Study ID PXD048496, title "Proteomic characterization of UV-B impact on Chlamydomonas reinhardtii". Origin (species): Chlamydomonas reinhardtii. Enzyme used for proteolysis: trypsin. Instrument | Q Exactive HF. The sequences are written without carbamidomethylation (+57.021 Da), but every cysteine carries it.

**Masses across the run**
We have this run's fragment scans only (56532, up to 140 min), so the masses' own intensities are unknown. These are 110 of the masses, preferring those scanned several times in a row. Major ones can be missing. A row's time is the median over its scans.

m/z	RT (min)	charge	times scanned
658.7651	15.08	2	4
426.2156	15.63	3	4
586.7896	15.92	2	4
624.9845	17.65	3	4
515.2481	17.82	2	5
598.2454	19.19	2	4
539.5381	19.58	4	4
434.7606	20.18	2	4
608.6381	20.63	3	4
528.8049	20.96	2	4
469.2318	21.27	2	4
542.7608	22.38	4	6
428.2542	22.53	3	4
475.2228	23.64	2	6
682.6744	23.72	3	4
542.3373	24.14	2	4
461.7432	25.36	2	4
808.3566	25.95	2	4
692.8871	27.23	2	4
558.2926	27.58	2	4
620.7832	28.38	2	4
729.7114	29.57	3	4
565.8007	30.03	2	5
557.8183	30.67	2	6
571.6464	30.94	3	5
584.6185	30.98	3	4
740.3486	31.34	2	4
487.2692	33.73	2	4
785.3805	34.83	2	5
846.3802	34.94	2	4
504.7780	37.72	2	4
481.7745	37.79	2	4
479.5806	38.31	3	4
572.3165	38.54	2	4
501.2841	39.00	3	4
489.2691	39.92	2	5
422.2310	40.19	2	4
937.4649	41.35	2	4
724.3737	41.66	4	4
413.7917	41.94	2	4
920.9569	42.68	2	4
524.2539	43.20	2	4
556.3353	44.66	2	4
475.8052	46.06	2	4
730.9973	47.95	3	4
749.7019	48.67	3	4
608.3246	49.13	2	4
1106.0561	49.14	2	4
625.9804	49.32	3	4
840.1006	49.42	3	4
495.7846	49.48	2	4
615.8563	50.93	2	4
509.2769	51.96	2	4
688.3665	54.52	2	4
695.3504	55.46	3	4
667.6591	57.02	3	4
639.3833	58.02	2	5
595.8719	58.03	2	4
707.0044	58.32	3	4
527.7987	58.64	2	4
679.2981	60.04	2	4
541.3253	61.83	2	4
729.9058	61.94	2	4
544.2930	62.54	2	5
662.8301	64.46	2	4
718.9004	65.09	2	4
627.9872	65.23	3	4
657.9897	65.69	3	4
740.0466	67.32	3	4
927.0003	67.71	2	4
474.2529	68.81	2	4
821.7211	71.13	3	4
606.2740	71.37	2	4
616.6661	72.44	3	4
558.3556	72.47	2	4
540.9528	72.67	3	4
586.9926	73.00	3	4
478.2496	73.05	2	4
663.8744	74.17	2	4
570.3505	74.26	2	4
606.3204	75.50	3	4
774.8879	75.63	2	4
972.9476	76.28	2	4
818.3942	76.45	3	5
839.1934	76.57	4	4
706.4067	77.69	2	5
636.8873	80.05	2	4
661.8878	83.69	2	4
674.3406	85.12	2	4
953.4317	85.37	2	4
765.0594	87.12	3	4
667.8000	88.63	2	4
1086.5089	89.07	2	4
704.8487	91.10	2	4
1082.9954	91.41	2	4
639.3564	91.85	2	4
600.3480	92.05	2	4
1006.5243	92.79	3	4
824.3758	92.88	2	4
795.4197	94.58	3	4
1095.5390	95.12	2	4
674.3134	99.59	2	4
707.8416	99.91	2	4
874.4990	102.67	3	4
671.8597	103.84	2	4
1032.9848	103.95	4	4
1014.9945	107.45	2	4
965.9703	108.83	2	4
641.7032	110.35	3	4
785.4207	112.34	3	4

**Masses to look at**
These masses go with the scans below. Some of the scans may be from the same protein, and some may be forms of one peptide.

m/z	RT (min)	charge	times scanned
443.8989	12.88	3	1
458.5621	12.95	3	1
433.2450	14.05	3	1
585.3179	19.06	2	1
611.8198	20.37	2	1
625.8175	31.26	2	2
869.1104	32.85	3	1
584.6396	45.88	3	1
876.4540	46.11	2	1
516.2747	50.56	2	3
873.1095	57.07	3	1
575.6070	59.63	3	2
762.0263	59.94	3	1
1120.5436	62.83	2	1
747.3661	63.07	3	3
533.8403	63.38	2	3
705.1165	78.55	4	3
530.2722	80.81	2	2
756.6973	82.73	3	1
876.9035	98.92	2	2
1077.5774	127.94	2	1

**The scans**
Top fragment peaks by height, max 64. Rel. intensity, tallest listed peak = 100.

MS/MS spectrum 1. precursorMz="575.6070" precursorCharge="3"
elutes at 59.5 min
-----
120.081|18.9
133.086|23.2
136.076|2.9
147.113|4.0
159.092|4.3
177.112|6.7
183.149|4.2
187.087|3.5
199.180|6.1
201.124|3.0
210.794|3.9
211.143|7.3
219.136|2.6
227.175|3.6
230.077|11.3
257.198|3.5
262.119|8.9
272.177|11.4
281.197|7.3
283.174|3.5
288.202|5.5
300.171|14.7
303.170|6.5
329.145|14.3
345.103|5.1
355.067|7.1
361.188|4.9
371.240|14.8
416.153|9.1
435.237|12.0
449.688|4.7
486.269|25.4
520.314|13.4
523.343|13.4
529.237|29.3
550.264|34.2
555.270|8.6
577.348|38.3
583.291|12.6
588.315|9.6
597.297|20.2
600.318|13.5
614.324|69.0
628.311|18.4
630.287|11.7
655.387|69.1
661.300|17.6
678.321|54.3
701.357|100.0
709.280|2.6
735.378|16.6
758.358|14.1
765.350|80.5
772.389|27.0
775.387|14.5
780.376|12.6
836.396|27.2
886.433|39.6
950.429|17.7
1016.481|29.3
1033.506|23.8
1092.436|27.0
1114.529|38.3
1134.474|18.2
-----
Assignment: LWNDVFNASQDM[Oxidation]LR (near certain)
Identified fragments:
  288.202 y2
  435.237 y3
  550.264 y4
  678.321 y5
  765.350 y6
  836.396 y7
  950.429 y8
  300.171 b2
  529.237 b4
  628.311 b5
  775.387 b6
  371.240 y3-CH4SO
  486.269 y4-CH4SO
  614.324 y5-CH4SO
  661.300 y5-NH3
  701.357 y6-CH4SO
  772.389 y7-CH4SO
  886.433 y8-CH4SO
  1033.506 y9-CH4SO
  758.358 b6-NH3
  272.177 a2
  329.145 internal-NDV
  361.188 internal-VFN
  416.153 internal-WND
  120.081 imm. F
  159.092 imm. W

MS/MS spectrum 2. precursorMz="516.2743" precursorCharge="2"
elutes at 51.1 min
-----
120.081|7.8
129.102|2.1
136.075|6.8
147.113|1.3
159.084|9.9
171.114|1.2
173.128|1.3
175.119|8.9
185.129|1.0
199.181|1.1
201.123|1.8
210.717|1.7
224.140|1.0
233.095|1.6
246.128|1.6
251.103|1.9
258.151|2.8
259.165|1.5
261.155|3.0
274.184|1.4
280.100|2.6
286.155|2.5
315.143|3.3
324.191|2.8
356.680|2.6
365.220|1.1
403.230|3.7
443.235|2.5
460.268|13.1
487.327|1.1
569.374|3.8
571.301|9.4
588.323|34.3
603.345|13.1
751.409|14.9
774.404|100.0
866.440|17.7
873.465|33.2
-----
Assignment: SAVWQWVR (near certain)
Identified fragments:
  175.119 y1
  274.184 y2
  460.268 y3
  588.323 y4
  774.404 y5
  873.465 y6
  443.235 y3-NH3
  571.301 y4-NH3
  286.155 y4-NH3^2
  171.114 internal-AV
  315.143 internal-WQ

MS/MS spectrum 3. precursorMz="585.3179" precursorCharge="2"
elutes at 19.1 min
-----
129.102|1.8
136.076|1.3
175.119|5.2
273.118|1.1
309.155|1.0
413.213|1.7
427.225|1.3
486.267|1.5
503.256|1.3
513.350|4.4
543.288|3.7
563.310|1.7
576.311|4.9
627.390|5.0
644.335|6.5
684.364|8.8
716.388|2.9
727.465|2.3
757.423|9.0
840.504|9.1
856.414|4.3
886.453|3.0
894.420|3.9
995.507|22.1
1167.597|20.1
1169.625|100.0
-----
Assignment: [Formyl]-RVEITGPVDR (very likely)
Identified fragments:
  175.119 y1
  486.267 y4
  543.288 y5
  644.335 y6
  757.423 y7
  886.453 y8
  413.213 b3
  684.364 b6
  995.507 b9
  273.118 y2-NH3
  576.311 prec-H2O^2
  1169.625 prec

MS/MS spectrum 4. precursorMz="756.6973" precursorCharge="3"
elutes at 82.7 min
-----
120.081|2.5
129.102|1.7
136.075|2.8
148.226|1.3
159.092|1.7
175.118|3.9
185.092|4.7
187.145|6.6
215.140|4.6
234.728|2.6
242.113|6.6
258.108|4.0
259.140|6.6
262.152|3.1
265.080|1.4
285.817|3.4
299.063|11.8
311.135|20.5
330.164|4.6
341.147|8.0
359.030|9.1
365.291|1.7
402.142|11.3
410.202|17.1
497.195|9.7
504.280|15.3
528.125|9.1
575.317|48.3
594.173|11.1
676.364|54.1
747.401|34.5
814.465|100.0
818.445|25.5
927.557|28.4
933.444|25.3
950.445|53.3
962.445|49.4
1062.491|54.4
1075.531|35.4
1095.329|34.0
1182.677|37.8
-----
Assignment: [Formyl]-GVGCVPIHNLMEDAATAEISR (very likely)
Identified fragments:
  175.118 y1
  262.152 y2
  504.280 y4
  575.317 y5
  676.364 y6
  747.401 y7
  818.445 y8
  1062.491 y10
  185.092 b2
  242.113 b3
  402.142 b4
  962.445 b9
  1075.531 b10
  258.108 internal-DAA
  330.164 internal-EIS

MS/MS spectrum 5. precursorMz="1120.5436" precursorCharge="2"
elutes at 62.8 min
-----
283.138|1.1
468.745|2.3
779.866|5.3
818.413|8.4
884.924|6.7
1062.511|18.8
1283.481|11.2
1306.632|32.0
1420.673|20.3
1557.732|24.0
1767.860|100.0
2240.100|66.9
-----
Assignment: GVGCVPIHNLMEDAATAEISR (very likely)
Identified fragments:
  1062.511 y10
  1306.632 y12
  1420.673 y13
  1557.732 y14
  1767.860 y16

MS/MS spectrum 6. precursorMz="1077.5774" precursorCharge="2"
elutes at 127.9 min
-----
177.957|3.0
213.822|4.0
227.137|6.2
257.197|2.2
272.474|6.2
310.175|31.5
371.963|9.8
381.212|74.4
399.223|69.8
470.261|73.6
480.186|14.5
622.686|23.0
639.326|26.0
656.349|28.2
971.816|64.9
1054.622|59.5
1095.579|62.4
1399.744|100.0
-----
Assignment: [Formyl]-VVTAAWVNDLLAQELDQLK (toss-up)
Identified fragments:
  1399.744 y12
  227.137 b2
  399.223 b4
  470.261 b5
  656.349 b6
  310.175 b3-H2O
  381.212 b4-H2O

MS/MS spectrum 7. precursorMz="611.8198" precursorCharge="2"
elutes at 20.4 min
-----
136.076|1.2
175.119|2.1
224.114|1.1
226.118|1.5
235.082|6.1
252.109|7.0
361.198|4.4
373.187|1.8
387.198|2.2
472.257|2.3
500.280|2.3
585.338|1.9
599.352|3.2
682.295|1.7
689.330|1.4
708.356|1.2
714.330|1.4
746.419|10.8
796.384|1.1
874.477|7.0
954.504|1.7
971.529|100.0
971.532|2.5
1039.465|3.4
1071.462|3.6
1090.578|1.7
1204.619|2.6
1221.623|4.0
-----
Assignment: NHPQFVLPDR (near certain)
Identified fragments:
  175.119 y1
  387.198 y3
  500.280 y4
  599.352 y5
  746.419 y6
  874.477 y7
  971.532 y8
  252.109 b2
  954.504 y8-NH3
  1090.578 y9-H2O
  235.082 b2-NH3
  224.114 a2
  373.187 internal-PQF
  472.257 internal-PQFV
  585.338 internal-PQFVL

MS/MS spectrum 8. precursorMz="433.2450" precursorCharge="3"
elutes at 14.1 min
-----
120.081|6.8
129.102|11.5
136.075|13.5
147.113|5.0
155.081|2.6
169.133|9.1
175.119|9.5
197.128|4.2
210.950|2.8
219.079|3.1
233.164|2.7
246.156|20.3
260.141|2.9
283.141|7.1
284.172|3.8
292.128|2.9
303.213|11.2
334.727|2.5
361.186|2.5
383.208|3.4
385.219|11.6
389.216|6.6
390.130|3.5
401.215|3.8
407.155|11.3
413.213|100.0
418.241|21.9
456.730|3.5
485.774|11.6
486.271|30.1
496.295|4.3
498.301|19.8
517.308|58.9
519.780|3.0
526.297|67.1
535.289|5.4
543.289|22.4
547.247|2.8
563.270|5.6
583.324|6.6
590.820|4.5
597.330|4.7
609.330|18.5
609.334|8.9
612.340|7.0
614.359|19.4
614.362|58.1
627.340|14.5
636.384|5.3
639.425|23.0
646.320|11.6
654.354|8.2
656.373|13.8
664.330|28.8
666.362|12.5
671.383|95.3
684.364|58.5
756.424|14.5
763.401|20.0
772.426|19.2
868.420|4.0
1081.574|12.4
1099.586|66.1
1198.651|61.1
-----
Against scan 3, the neutral mass is about 128.09 Da heavier. Shared peaks include scan 3's b3 and b6. Moved by the same mass: scan 3's y1 to 303.213 (y2 here), y4 to 614.362 (y5 here), y5 to 671.383 (y6 here), y6 to 772.426 (y7 here).
Assignment: [Formyl]-RVEITGPVDRK (likely)
Identified fragments:
  147.113 y1
  303.213 y2
  418.241 y3
  517.308 y4
  614.362 y5
  671.383 y6
  772.426 y7
  284.172 b2
  413.213 b3
  526.297 b4
  627.340 b5
  684.364 b6
  129.102 y1-H2O
  401.215 y3-NH3
  597.330 y5-NH3
  654.354 y6-NH3
  609.334 b5-H2O
  666.362 b6-H2O
  763.401 b7-H2O
  385.219 a3
  498.301 a4
  656.373 a6
  155.081 internal-GP
  169.133 internal-PV-CO
  197.128 internal-PV

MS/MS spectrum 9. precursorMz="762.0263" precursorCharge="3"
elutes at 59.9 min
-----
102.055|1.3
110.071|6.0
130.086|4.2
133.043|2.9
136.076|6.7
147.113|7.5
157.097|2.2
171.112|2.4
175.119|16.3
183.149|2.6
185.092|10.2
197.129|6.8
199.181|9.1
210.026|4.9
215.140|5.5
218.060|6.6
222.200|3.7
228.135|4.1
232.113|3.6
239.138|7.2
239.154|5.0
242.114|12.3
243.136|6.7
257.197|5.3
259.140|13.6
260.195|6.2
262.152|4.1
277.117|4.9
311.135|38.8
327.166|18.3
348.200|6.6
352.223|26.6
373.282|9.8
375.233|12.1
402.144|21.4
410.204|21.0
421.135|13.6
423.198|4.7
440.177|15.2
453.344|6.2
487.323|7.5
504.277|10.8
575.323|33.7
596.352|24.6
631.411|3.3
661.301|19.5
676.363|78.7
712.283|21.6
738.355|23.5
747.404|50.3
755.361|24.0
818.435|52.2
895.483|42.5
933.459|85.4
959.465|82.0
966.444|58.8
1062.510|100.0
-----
Relative to scan 4, the neutral mass is about 15.99 Da heavier. Shared peaks include scan 4's b4, y1, y2, y4, y6, y7, y8 and y10.
Assignment: [Formyl]-GVGCVPIHNLM[Oxidation]EDAATAEISR (very likely)
Identified fragments:
  175.119 y1
  262.152 y2
  375.233 y3
  504.277 y4
  676.363 y6
  747.404 y7
  818.435 y8
  933.459 y9
  1062.510 y10
  185.092 b2
  242.114 b3
  402.144 b4
  157.097 a2
  197.129 internal-VP
  215.140 internal-EI-CO
  218.060 internal-GC
  228.135 internal-NL
  243.136 internal-EI
  102.055 imm. E
  110.071 imm. H
  133.043 imm. C(cam)

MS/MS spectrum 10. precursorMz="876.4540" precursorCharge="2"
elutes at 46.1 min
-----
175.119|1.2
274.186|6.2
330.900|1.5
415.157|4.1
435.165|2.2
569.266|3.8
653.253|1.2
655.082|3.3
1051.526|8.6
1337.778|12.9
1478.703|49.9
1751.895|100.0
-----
Assignment: [Formyl]-RDDVTVTAHNLLDVR (long shot)
Identified fragments:
  175.119 y1
  274.186 y2
  415.157 b3
  569.266 b10^2
  1478.703 b13
  1751.895 prec

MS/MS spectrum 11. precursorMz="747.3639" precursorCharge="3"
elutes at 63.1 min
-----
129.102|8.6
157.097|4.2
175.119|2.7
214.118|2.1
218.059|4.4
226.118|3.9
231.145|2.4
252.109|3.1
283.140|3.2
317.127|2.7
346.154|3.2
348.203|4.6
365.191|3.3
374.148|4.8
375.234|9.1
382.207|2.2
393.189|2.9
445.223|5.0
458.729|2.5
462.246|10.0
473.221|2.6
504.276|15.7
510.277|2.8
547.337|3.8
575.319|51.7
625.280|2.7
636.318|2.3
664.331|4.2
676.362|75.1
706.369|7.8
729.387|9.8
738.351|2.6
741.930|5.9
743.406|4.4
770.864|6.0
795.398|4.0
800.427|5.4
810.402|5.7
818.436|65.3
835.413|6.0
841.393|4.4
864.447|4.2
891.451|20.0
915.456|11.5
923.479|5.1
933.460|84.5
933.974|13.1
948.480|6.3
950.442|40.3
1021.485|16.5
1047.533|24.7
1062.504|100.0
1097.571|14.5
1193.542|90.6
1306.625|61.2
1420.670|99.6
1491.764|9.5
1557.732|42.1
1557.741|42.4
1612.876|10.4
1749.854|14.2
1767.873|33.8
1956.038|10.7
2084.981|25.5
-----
The same neutral mass as scan 5, in a different charge state and at about the same time. Shared peaks include that scan's y10, y12, y13, y14 and y16.
Assignment: GVGCVPIHNLMEDAATAEISR (near certain)
Identified fragments:
  175.119 y1
  375.234 y3
  504.276 y4
  575.319 y5
  676.362 y6
  818.436 y8
  933.460 y9
  1062.504 y10
  1193.542 y11
  1306.625 y12
  1420.670 y13
  1557.732 y14
  1767.873 y16
  933.974 y17^2
  157.097 b2
  214.118 b3
  374.148 b4
  473.221 b5
  1047.533 b10
  729.387 y7-H2O
  800.427 y8-H2O
  915.456 y9-H2O
  770.864 y14-NH3^2
  1749.854 y16-H2O
  458.729 b9-H2O^2
  129.102 a2
  346.154 a4
  445.223 a5
  218.059 internal-GC
  252.109 internal-HN
  317.127 internal-VGC
  348.203 internal-PIH
  365.191 internal-IHN
  462.246 internal-PIHN
  706.369 internal-PIHNLM

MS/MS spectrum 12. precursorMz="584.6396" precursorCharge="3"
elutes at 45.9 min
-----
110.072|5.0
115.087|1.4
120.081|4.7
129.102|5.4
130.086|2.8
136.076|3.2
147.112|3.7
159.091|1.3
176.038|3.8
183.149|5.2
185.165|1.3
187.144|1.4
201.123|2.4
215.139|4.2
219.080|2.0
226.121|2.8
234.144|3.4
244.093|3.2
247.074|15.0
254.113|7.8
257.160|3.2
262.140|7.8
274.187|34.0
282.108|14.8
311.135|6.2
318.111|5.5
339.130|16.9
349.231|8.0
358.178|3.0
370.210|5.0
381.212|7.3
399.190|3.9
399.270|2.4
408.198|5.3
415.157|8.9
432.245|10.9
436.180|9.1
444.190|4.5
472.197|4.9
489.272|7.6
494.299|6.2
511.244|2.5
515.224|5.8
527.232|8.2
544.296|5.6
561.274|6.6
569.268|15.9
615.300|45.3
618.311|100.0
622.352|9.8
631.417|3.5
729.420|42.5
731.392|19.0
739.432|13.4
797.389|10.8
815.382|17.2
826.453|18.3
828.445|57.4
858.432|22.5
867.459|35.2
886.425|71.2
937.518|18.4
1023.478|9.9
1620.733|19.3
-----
Assignment: [Formyl]-RDDVTVTAHNLLDVR (long shot)
Identified fragments:
  274.187 y2
  729.420 y6
  937.518 y8
  415.157 b3
  815.382 b7
  408.198 b7^2
  886.425 b8
  1023.478 b9
  569.268 b10^2
  257.160 y2-NH3
  399.190 b7-H2O^2
  858.432 a8
  110.072 imm. H

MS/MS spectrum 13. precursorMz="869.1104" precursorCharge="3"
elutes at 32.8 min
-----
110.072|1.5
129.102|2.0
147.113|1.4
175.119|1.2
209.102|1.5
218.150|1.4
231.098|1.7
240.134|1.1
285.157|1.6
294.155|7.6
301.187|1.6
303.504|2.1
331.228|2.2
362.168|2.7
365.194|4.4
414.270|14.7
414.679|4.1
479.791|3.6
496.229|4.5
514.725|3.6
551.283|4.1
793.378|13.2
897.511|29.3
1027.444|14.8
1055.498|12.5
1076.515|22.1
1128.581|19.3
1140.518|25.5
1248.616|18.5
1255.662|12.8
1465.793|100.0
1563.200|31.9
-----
Assignment: GVHAMGGM[Oxidation]AAQIPIKDDPAANAAALAK (very likely) or GVHAM[Oxidation]GGMAAQIPIKDDPAANAAALAK (long shot)
These differ only in where the modification sits.
Identified fragments (best match):
  147.113 y1
  218.150 y2
  331.228 y3
  897.511 y10
  1255.662 y13
  1465.793 y15
  294.155 b3
  365.194 b4
  496.229 b5
  414.679 b9^2
  1027.444 b11
  1140.518 b12
  129.102 a2
  209.102 internal-HA
  240.134 internal-PAA
  110.072 imm. H

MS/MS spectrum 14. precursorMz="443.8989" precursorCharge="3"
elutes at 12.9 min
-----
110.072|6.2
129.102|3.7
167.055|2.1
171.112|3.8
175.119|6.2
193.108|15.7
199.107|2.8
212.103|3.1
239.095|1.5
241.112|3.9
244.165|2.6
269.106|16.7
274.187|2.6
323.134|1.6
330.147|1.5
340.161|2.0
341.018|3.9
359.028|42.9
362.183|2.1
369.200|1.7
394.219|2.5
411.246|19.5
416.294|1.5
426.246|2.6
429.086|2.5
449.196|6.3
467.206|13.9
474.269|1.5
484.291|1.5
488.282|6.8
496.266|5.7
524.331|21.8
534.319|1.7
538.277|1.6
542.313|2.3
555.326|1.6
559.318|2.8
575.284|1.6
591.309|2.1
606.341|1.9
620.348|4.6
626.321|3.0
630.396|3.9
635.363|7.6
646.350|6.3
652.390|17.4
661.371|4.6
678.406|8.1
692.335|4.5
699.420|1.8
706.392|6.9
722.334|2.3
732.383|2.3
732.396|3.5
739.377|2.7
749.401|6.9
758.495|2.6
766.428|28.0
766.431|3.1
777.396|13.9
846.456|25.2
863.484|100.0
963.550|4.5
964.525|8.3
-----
Assignment: HMPTPNQLHVR (near certain)
Identified fragments:
  175.119 y1
  274.187 y2
  411.246 y3
  524.331 y4
  652.390 y5
  766.431 y6
  863.484 y7
  964.525 y8
  269.106 b2
  467.206 b4
  394.219 y3-NH3
  635.363 y5-NH3
  749.401 y6-NH3
  846.456 y7-NH3
  449.196 b4-H2O
  241.112 a2
  171.112 internal-PT-CO
  199.107 internal-PT
  212.103 internal-PN
  330.147 internal-MPT
  340.161 internal-PNQ
  110.072 imm. H
Likely interfering peptide: GKLNAAESAELAR (3+), giving b5 484.291, y4 488.282, b6 555.326, y5 559.318, y6 646.350

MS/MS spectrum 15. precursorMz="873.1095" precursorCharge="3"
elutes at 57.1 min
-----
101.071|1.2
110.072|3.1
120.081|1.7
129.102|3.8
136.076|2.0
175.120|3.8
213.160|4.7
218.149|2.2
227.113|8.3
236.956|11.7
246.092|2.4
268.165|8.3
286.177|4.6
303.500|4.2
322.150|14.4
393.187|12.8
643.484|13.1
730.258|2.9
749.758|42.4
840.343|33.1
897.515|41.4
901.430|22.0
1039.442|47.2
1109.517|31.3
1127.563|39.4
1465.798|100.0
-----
Assignment: [Formyl]-GVHAMGGMAAQIPIKDDPAANAAALAK (long shot)
Identified fragments:
  218.149 y2
  897.515 y10
  1127.563 y12
  1465.798 y15
  322.150 b3
  393.187 b4
  840.343 b9
  1039.442 b11
  129.102 y1-H2O
  246.092 internal-MGG
  101.071 imm. Q
  110.072 imm. H

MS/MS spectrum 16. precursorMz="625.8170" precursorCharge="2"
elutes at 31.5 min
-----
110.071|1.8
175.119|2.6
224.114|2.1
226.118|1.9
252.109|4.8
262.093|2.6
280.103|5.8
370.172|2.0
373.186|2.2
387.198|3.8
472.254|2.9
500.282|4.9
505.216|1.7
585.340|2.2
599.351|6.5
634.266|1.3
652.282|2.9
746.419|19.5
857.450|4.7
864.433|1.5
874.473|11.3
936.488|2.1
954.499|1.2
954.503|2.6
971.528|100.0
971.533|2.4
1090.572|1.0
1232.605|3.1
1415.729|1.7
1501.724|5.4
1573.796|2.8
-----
Compared with scan 7, this peptide measures about 27.99 Da heavier. Shared peaks include scan 7's y1, y3, y4, y5, y6, y7 and y8. Shifted by that mass: scan 7's b2 to 280.103.
Assignment: [Formyl]-NHPQFVLPDR (very likely)
Identified fragments:
  175.119 y1
  387.198 y3
  500.282 y4
  599.351 y5
  746.419 y6
  874.473 y7
  971.533 y8
  280.103 b2
  505.216 b4
  652.282 b5
  864.433 b7
  370.172 y3-NH3
  857.450 y7-NH3
  954.503 y8-NH3
  1090.572 y9-H2O
  262.093 b2-H2O
  634.266 b5-H2O
  252.109 a2
  373.186 internal-PQF
  472.254 internal-PQFV
  585.340 internal-PQFVL
  110.071 imm. H

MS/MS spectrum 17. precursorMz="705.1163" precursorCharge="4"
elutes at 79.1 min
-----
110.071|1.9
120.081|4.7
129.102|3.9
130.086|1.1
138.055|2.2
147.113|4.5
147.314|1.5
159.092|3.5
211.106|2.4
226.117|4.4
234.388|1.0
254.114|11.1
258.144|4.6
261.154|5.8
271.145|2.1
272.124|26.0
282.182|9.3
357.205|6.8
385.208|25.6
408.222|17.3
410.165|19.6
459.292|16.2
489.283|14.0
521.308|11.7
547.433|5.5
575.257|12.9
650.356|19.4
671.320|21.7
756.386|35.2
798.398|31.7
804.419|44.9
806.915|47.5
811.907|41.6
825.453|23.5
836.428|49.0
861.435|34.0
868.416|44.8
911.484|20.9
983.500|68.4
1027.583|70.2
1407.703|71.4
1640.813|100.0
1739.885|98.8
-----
Assignment: EVVAGHDGTWVAHPALVPIAM[Oxidation]EIFNK (very likely)
Identified fragments:
  147.113 y1
  261.154 y2
  408.222 y3
  521.308 y4
  650.356 y5
  868.416 y7
  1640.813 b16
  1739.885 b17
  129.102 y1-H2O
  130.086 y1-NH3
  804.419 y7-CH4SO
  825.453 y15-NH3^2
  211.106 b2-H2O
  671.320 b13-H2O^2
  811.907 b16-H2O^2
  861.435 b17-H2O^2
  282.182 internal-PAL
  110.071 imm. H
  120.081 imm. F
  159.092 imm. W

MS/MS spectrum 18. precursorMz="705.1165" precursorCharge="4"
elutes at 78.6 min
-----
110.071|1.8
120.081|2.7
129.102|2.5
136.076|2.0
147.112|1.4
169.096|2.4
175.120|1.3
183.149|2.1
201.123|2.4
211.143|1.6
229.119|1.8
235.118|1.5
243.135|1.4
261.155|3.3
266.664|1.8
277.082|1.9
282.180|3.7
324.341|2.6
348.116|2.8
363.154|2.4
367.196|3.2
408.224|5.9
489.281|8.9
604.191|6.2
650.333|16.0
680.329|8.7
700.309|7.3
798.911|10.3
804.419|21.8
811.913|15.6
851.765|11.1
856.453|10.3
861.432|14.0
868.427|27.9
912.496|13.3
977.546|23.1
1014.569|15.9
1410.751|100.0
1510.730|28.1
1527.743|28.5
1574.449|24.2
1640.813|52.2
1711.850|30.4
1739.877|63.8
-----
Same precursor as scan 17. Recurring here: that scan's b16, b17, y1, y2, y3 and y7.
Assignment: EVVAGHDGTWVAHPALVPIAM[Oxidation]EIFNK (very likely)
Identified fragments:
  147.112 y1
  261.155 y2
  408.224 y3
  868.427 y7
  229.119 b2
  680.329 b13^2
  1527.743 b15
  1640.813 b16
  1739.877 b17
  129.102 y1-H2O
  1014.569 y9-CH4SO
  811.913 b16-H2O^2
  861.432 b17-H2O^2
  201.123 a2
  282.180 internal-PAL
  110.071 imm. H
  120.081 imm. F

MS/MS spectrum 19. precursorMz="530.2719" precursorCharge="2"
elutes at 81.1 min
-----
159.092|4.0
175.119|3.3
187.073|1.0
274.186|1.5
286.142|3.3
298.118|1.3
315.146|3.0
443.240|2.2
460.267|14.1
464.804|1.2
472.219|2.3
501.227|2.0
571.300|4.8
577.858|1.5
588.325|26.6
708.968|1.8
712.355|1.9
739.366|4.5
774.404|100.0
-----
Relative to scan 2, this peptide measures about 28.00 Da heavier. Recurring here: that scan's y1, y2, y3, y4 and y5.
Assignment: [Formyl]-SAVWQWVR (very likely)
Identified fragments:
  175.119 y1
  274.186 y2
  460.267 y3
  588.325 y4
  774.404 y5
  187.073 b2
  286.142 b3
  472.219 b4
  443.240 y3-NH3
  571.300 y4-NH3
  315.146 internal-WQ
  501.227 internal-WQW
  159.092 imm. W

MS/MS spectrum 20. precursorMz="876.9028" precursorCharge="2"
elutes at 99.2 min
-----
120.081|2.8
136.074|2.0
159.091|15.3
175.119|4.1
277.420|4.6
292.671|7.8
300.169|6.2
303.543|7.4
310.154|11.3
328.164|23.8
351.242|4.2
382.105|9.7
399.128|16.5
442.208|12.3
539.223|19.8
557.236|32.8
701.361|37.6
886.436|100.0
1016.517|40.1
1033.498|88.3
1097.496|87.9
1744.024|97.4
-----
Assignment: [Formyl]-LWNDVFNASQDM[Oxidation]LR (long shot)
Identified fragments:
  175.119 y1
  1097.496 y9
  328.164 b2
  442.208 b3
  557.236 b4
  701.361 y6-CH4SO
  886.436 y8-CH4SO
  310.154 b2-H2O
  539.223 b4-H2O
  300.169 a2
  120.081 imm. F
  159.091 imm. W

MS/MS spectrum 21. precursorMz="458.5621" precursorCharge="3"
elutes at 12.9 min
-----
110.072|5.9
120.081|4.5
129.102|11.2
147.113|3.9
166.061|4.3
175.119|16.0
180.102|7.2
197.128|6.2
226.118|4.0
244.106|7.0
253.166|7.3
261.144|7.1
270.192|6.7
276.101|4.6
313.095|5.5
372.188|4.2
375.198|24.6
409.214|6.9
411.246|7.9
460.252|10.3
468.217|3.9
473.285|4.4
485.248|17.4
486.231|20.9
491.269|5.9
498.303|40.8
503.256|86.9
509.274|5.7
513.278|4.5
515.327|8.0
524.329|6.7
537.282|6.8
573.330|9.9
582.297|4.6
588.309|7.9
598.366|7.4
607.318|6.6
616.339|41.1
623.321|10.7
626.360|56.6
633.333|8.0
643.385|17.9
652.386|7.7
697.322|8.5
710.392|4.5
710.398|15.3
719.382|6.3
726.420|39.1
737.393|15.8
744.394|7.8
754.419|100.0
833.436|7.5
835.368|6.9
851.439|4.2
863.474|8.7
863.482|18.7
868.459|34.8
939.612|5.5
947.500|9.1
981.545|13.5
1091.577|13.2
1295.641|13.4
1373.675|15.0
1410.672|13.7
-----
Assignment: [Formyl]-HM[Oxidation]PTPNQLHVR (long shot)
Identified fragments:
  175.119 y1
  411.246 y3
  524.329 y4
  652.386 y5
  863.482 y7
  166.061 b1
  313.095 b2
  947.500 y8-NH3
  1373.675 prec
  110.072 imm. H

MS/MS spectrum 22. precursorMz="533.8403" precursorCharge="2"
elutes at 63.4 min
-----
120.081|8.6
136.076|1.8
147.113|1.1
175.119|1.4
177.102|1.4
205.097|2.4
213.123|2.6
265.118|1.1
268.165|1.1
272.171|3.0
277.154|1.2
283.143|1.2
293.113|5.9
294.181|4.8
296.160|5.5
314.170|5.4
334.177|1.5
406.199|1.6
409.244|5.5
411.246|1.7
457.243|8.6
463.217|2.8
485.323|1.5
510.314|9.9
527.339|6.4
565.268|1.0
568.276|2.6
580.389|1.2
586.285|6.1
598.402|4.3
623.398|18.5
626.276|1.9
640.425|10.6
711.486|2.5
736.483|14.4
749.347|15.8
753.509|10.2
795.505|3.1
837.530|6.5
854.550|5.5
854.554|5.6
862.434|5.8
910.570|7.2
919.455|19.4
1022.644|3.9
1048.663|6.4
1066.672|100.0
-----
Assignment: [Formyl]-LATLLVRPR (very likely)
Identified fragments:
  175.119 y1
  272.171 y2
  527.339 y4
  640.425 y5
  753.509 y6
  854.554 y7
  213.123 b2
  314.170 b3
  795.505 b7
  411.246 y3-NH3
  510.314 y4-NH3
  623.398 y5-NH3
  736.483 y6-NH3
  837.530 y7-NH3
  296.160 b3-H2O
  409.244 b4-H2O
  1066.672 prec

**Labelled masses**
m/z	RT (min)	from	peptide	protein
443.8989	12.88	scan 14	HMPTPNQLHVR	MS1
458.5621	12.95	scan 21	[Formyl]-HM[Oxidation]PTPNQLHVR (only a guess)	MS1, if the peptide is right
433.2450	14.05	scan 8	[Formyl]-RVEITGPVDRK (uncertain)	MS1, if the peptide is right
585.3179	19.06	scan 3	[Formyl]-RVEITGPVDR	MS1
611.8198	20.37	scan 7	NHPQFVLPDR	MS1
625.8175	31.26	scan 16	[Formyl]-NHPQFVLPDR	MS1
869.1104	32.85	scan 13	GVHAMGGM[Oxidation]AAQIPIKDDPAANAAALAK (site uncertain)	MS1
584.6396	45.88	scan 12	[Formyl]-RDDVTVTAHNLLDVR (only a guess)	MS1, if the peptide is right
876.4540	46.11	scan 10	[Formyl]-RDDVTVTAHNLLDVR (only a guess)	MS1, if the peptide is right
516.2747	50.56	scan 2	SAVWQWVR	MS1
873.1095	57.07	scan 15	[Formyl]-GVHAMGGMAAQIPIKDDPAANAAALAK (only a guess)	MS1, if the peptide is right
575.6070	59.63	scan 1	LWNDVFNASQDM[Oxidation]LR	MS1
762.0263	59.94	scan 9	[Formyl]-GVGCVPIHNLM[Oxidation]EDAATAEISR	MS1
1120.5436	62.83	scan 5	GVGCVPIHNLMEDAATAEISR	MS1
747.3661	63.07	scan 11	GVGCVPIHNLMEDAATAEISR	MS1
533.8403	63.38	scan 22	[Formyl]-LATLLVRPR	MS1
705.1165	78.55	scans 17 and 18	EVVAGHDGTWVAHPALVPIAM[Oxidation]EIFNK	MS1
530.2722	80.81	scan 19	[Formyl]-SAVWQWVR	MS1
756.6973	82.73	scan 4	[Formyl]-GVGCVPIHNLMEDAATAEISR	MS1
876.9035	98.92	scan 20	[Formyl]-LWNDVFNASQDM[Oxidation]LR (only a guess)	MS1, if the peptide is right
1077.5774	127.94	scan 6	[Formyl]-VVTAAWVNDLLAQELDQLK (only a guess)	MS1, if the peptide is right

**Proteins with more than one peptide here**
- Scans 1, 2, 3, 4, 5, 7, 9, 11, 13, 14, 16, 17, 18, 19 and 22: 9 peptides of Malate synthase (MS1, Q6X898). These scans cover residues 90-99, 161-169, 225-238, 290-299, 324-350, 358-394 and 441-469 of its 546 residues. Scans 6, 8, 10, 12, 15, 20 and 21 may belong here too.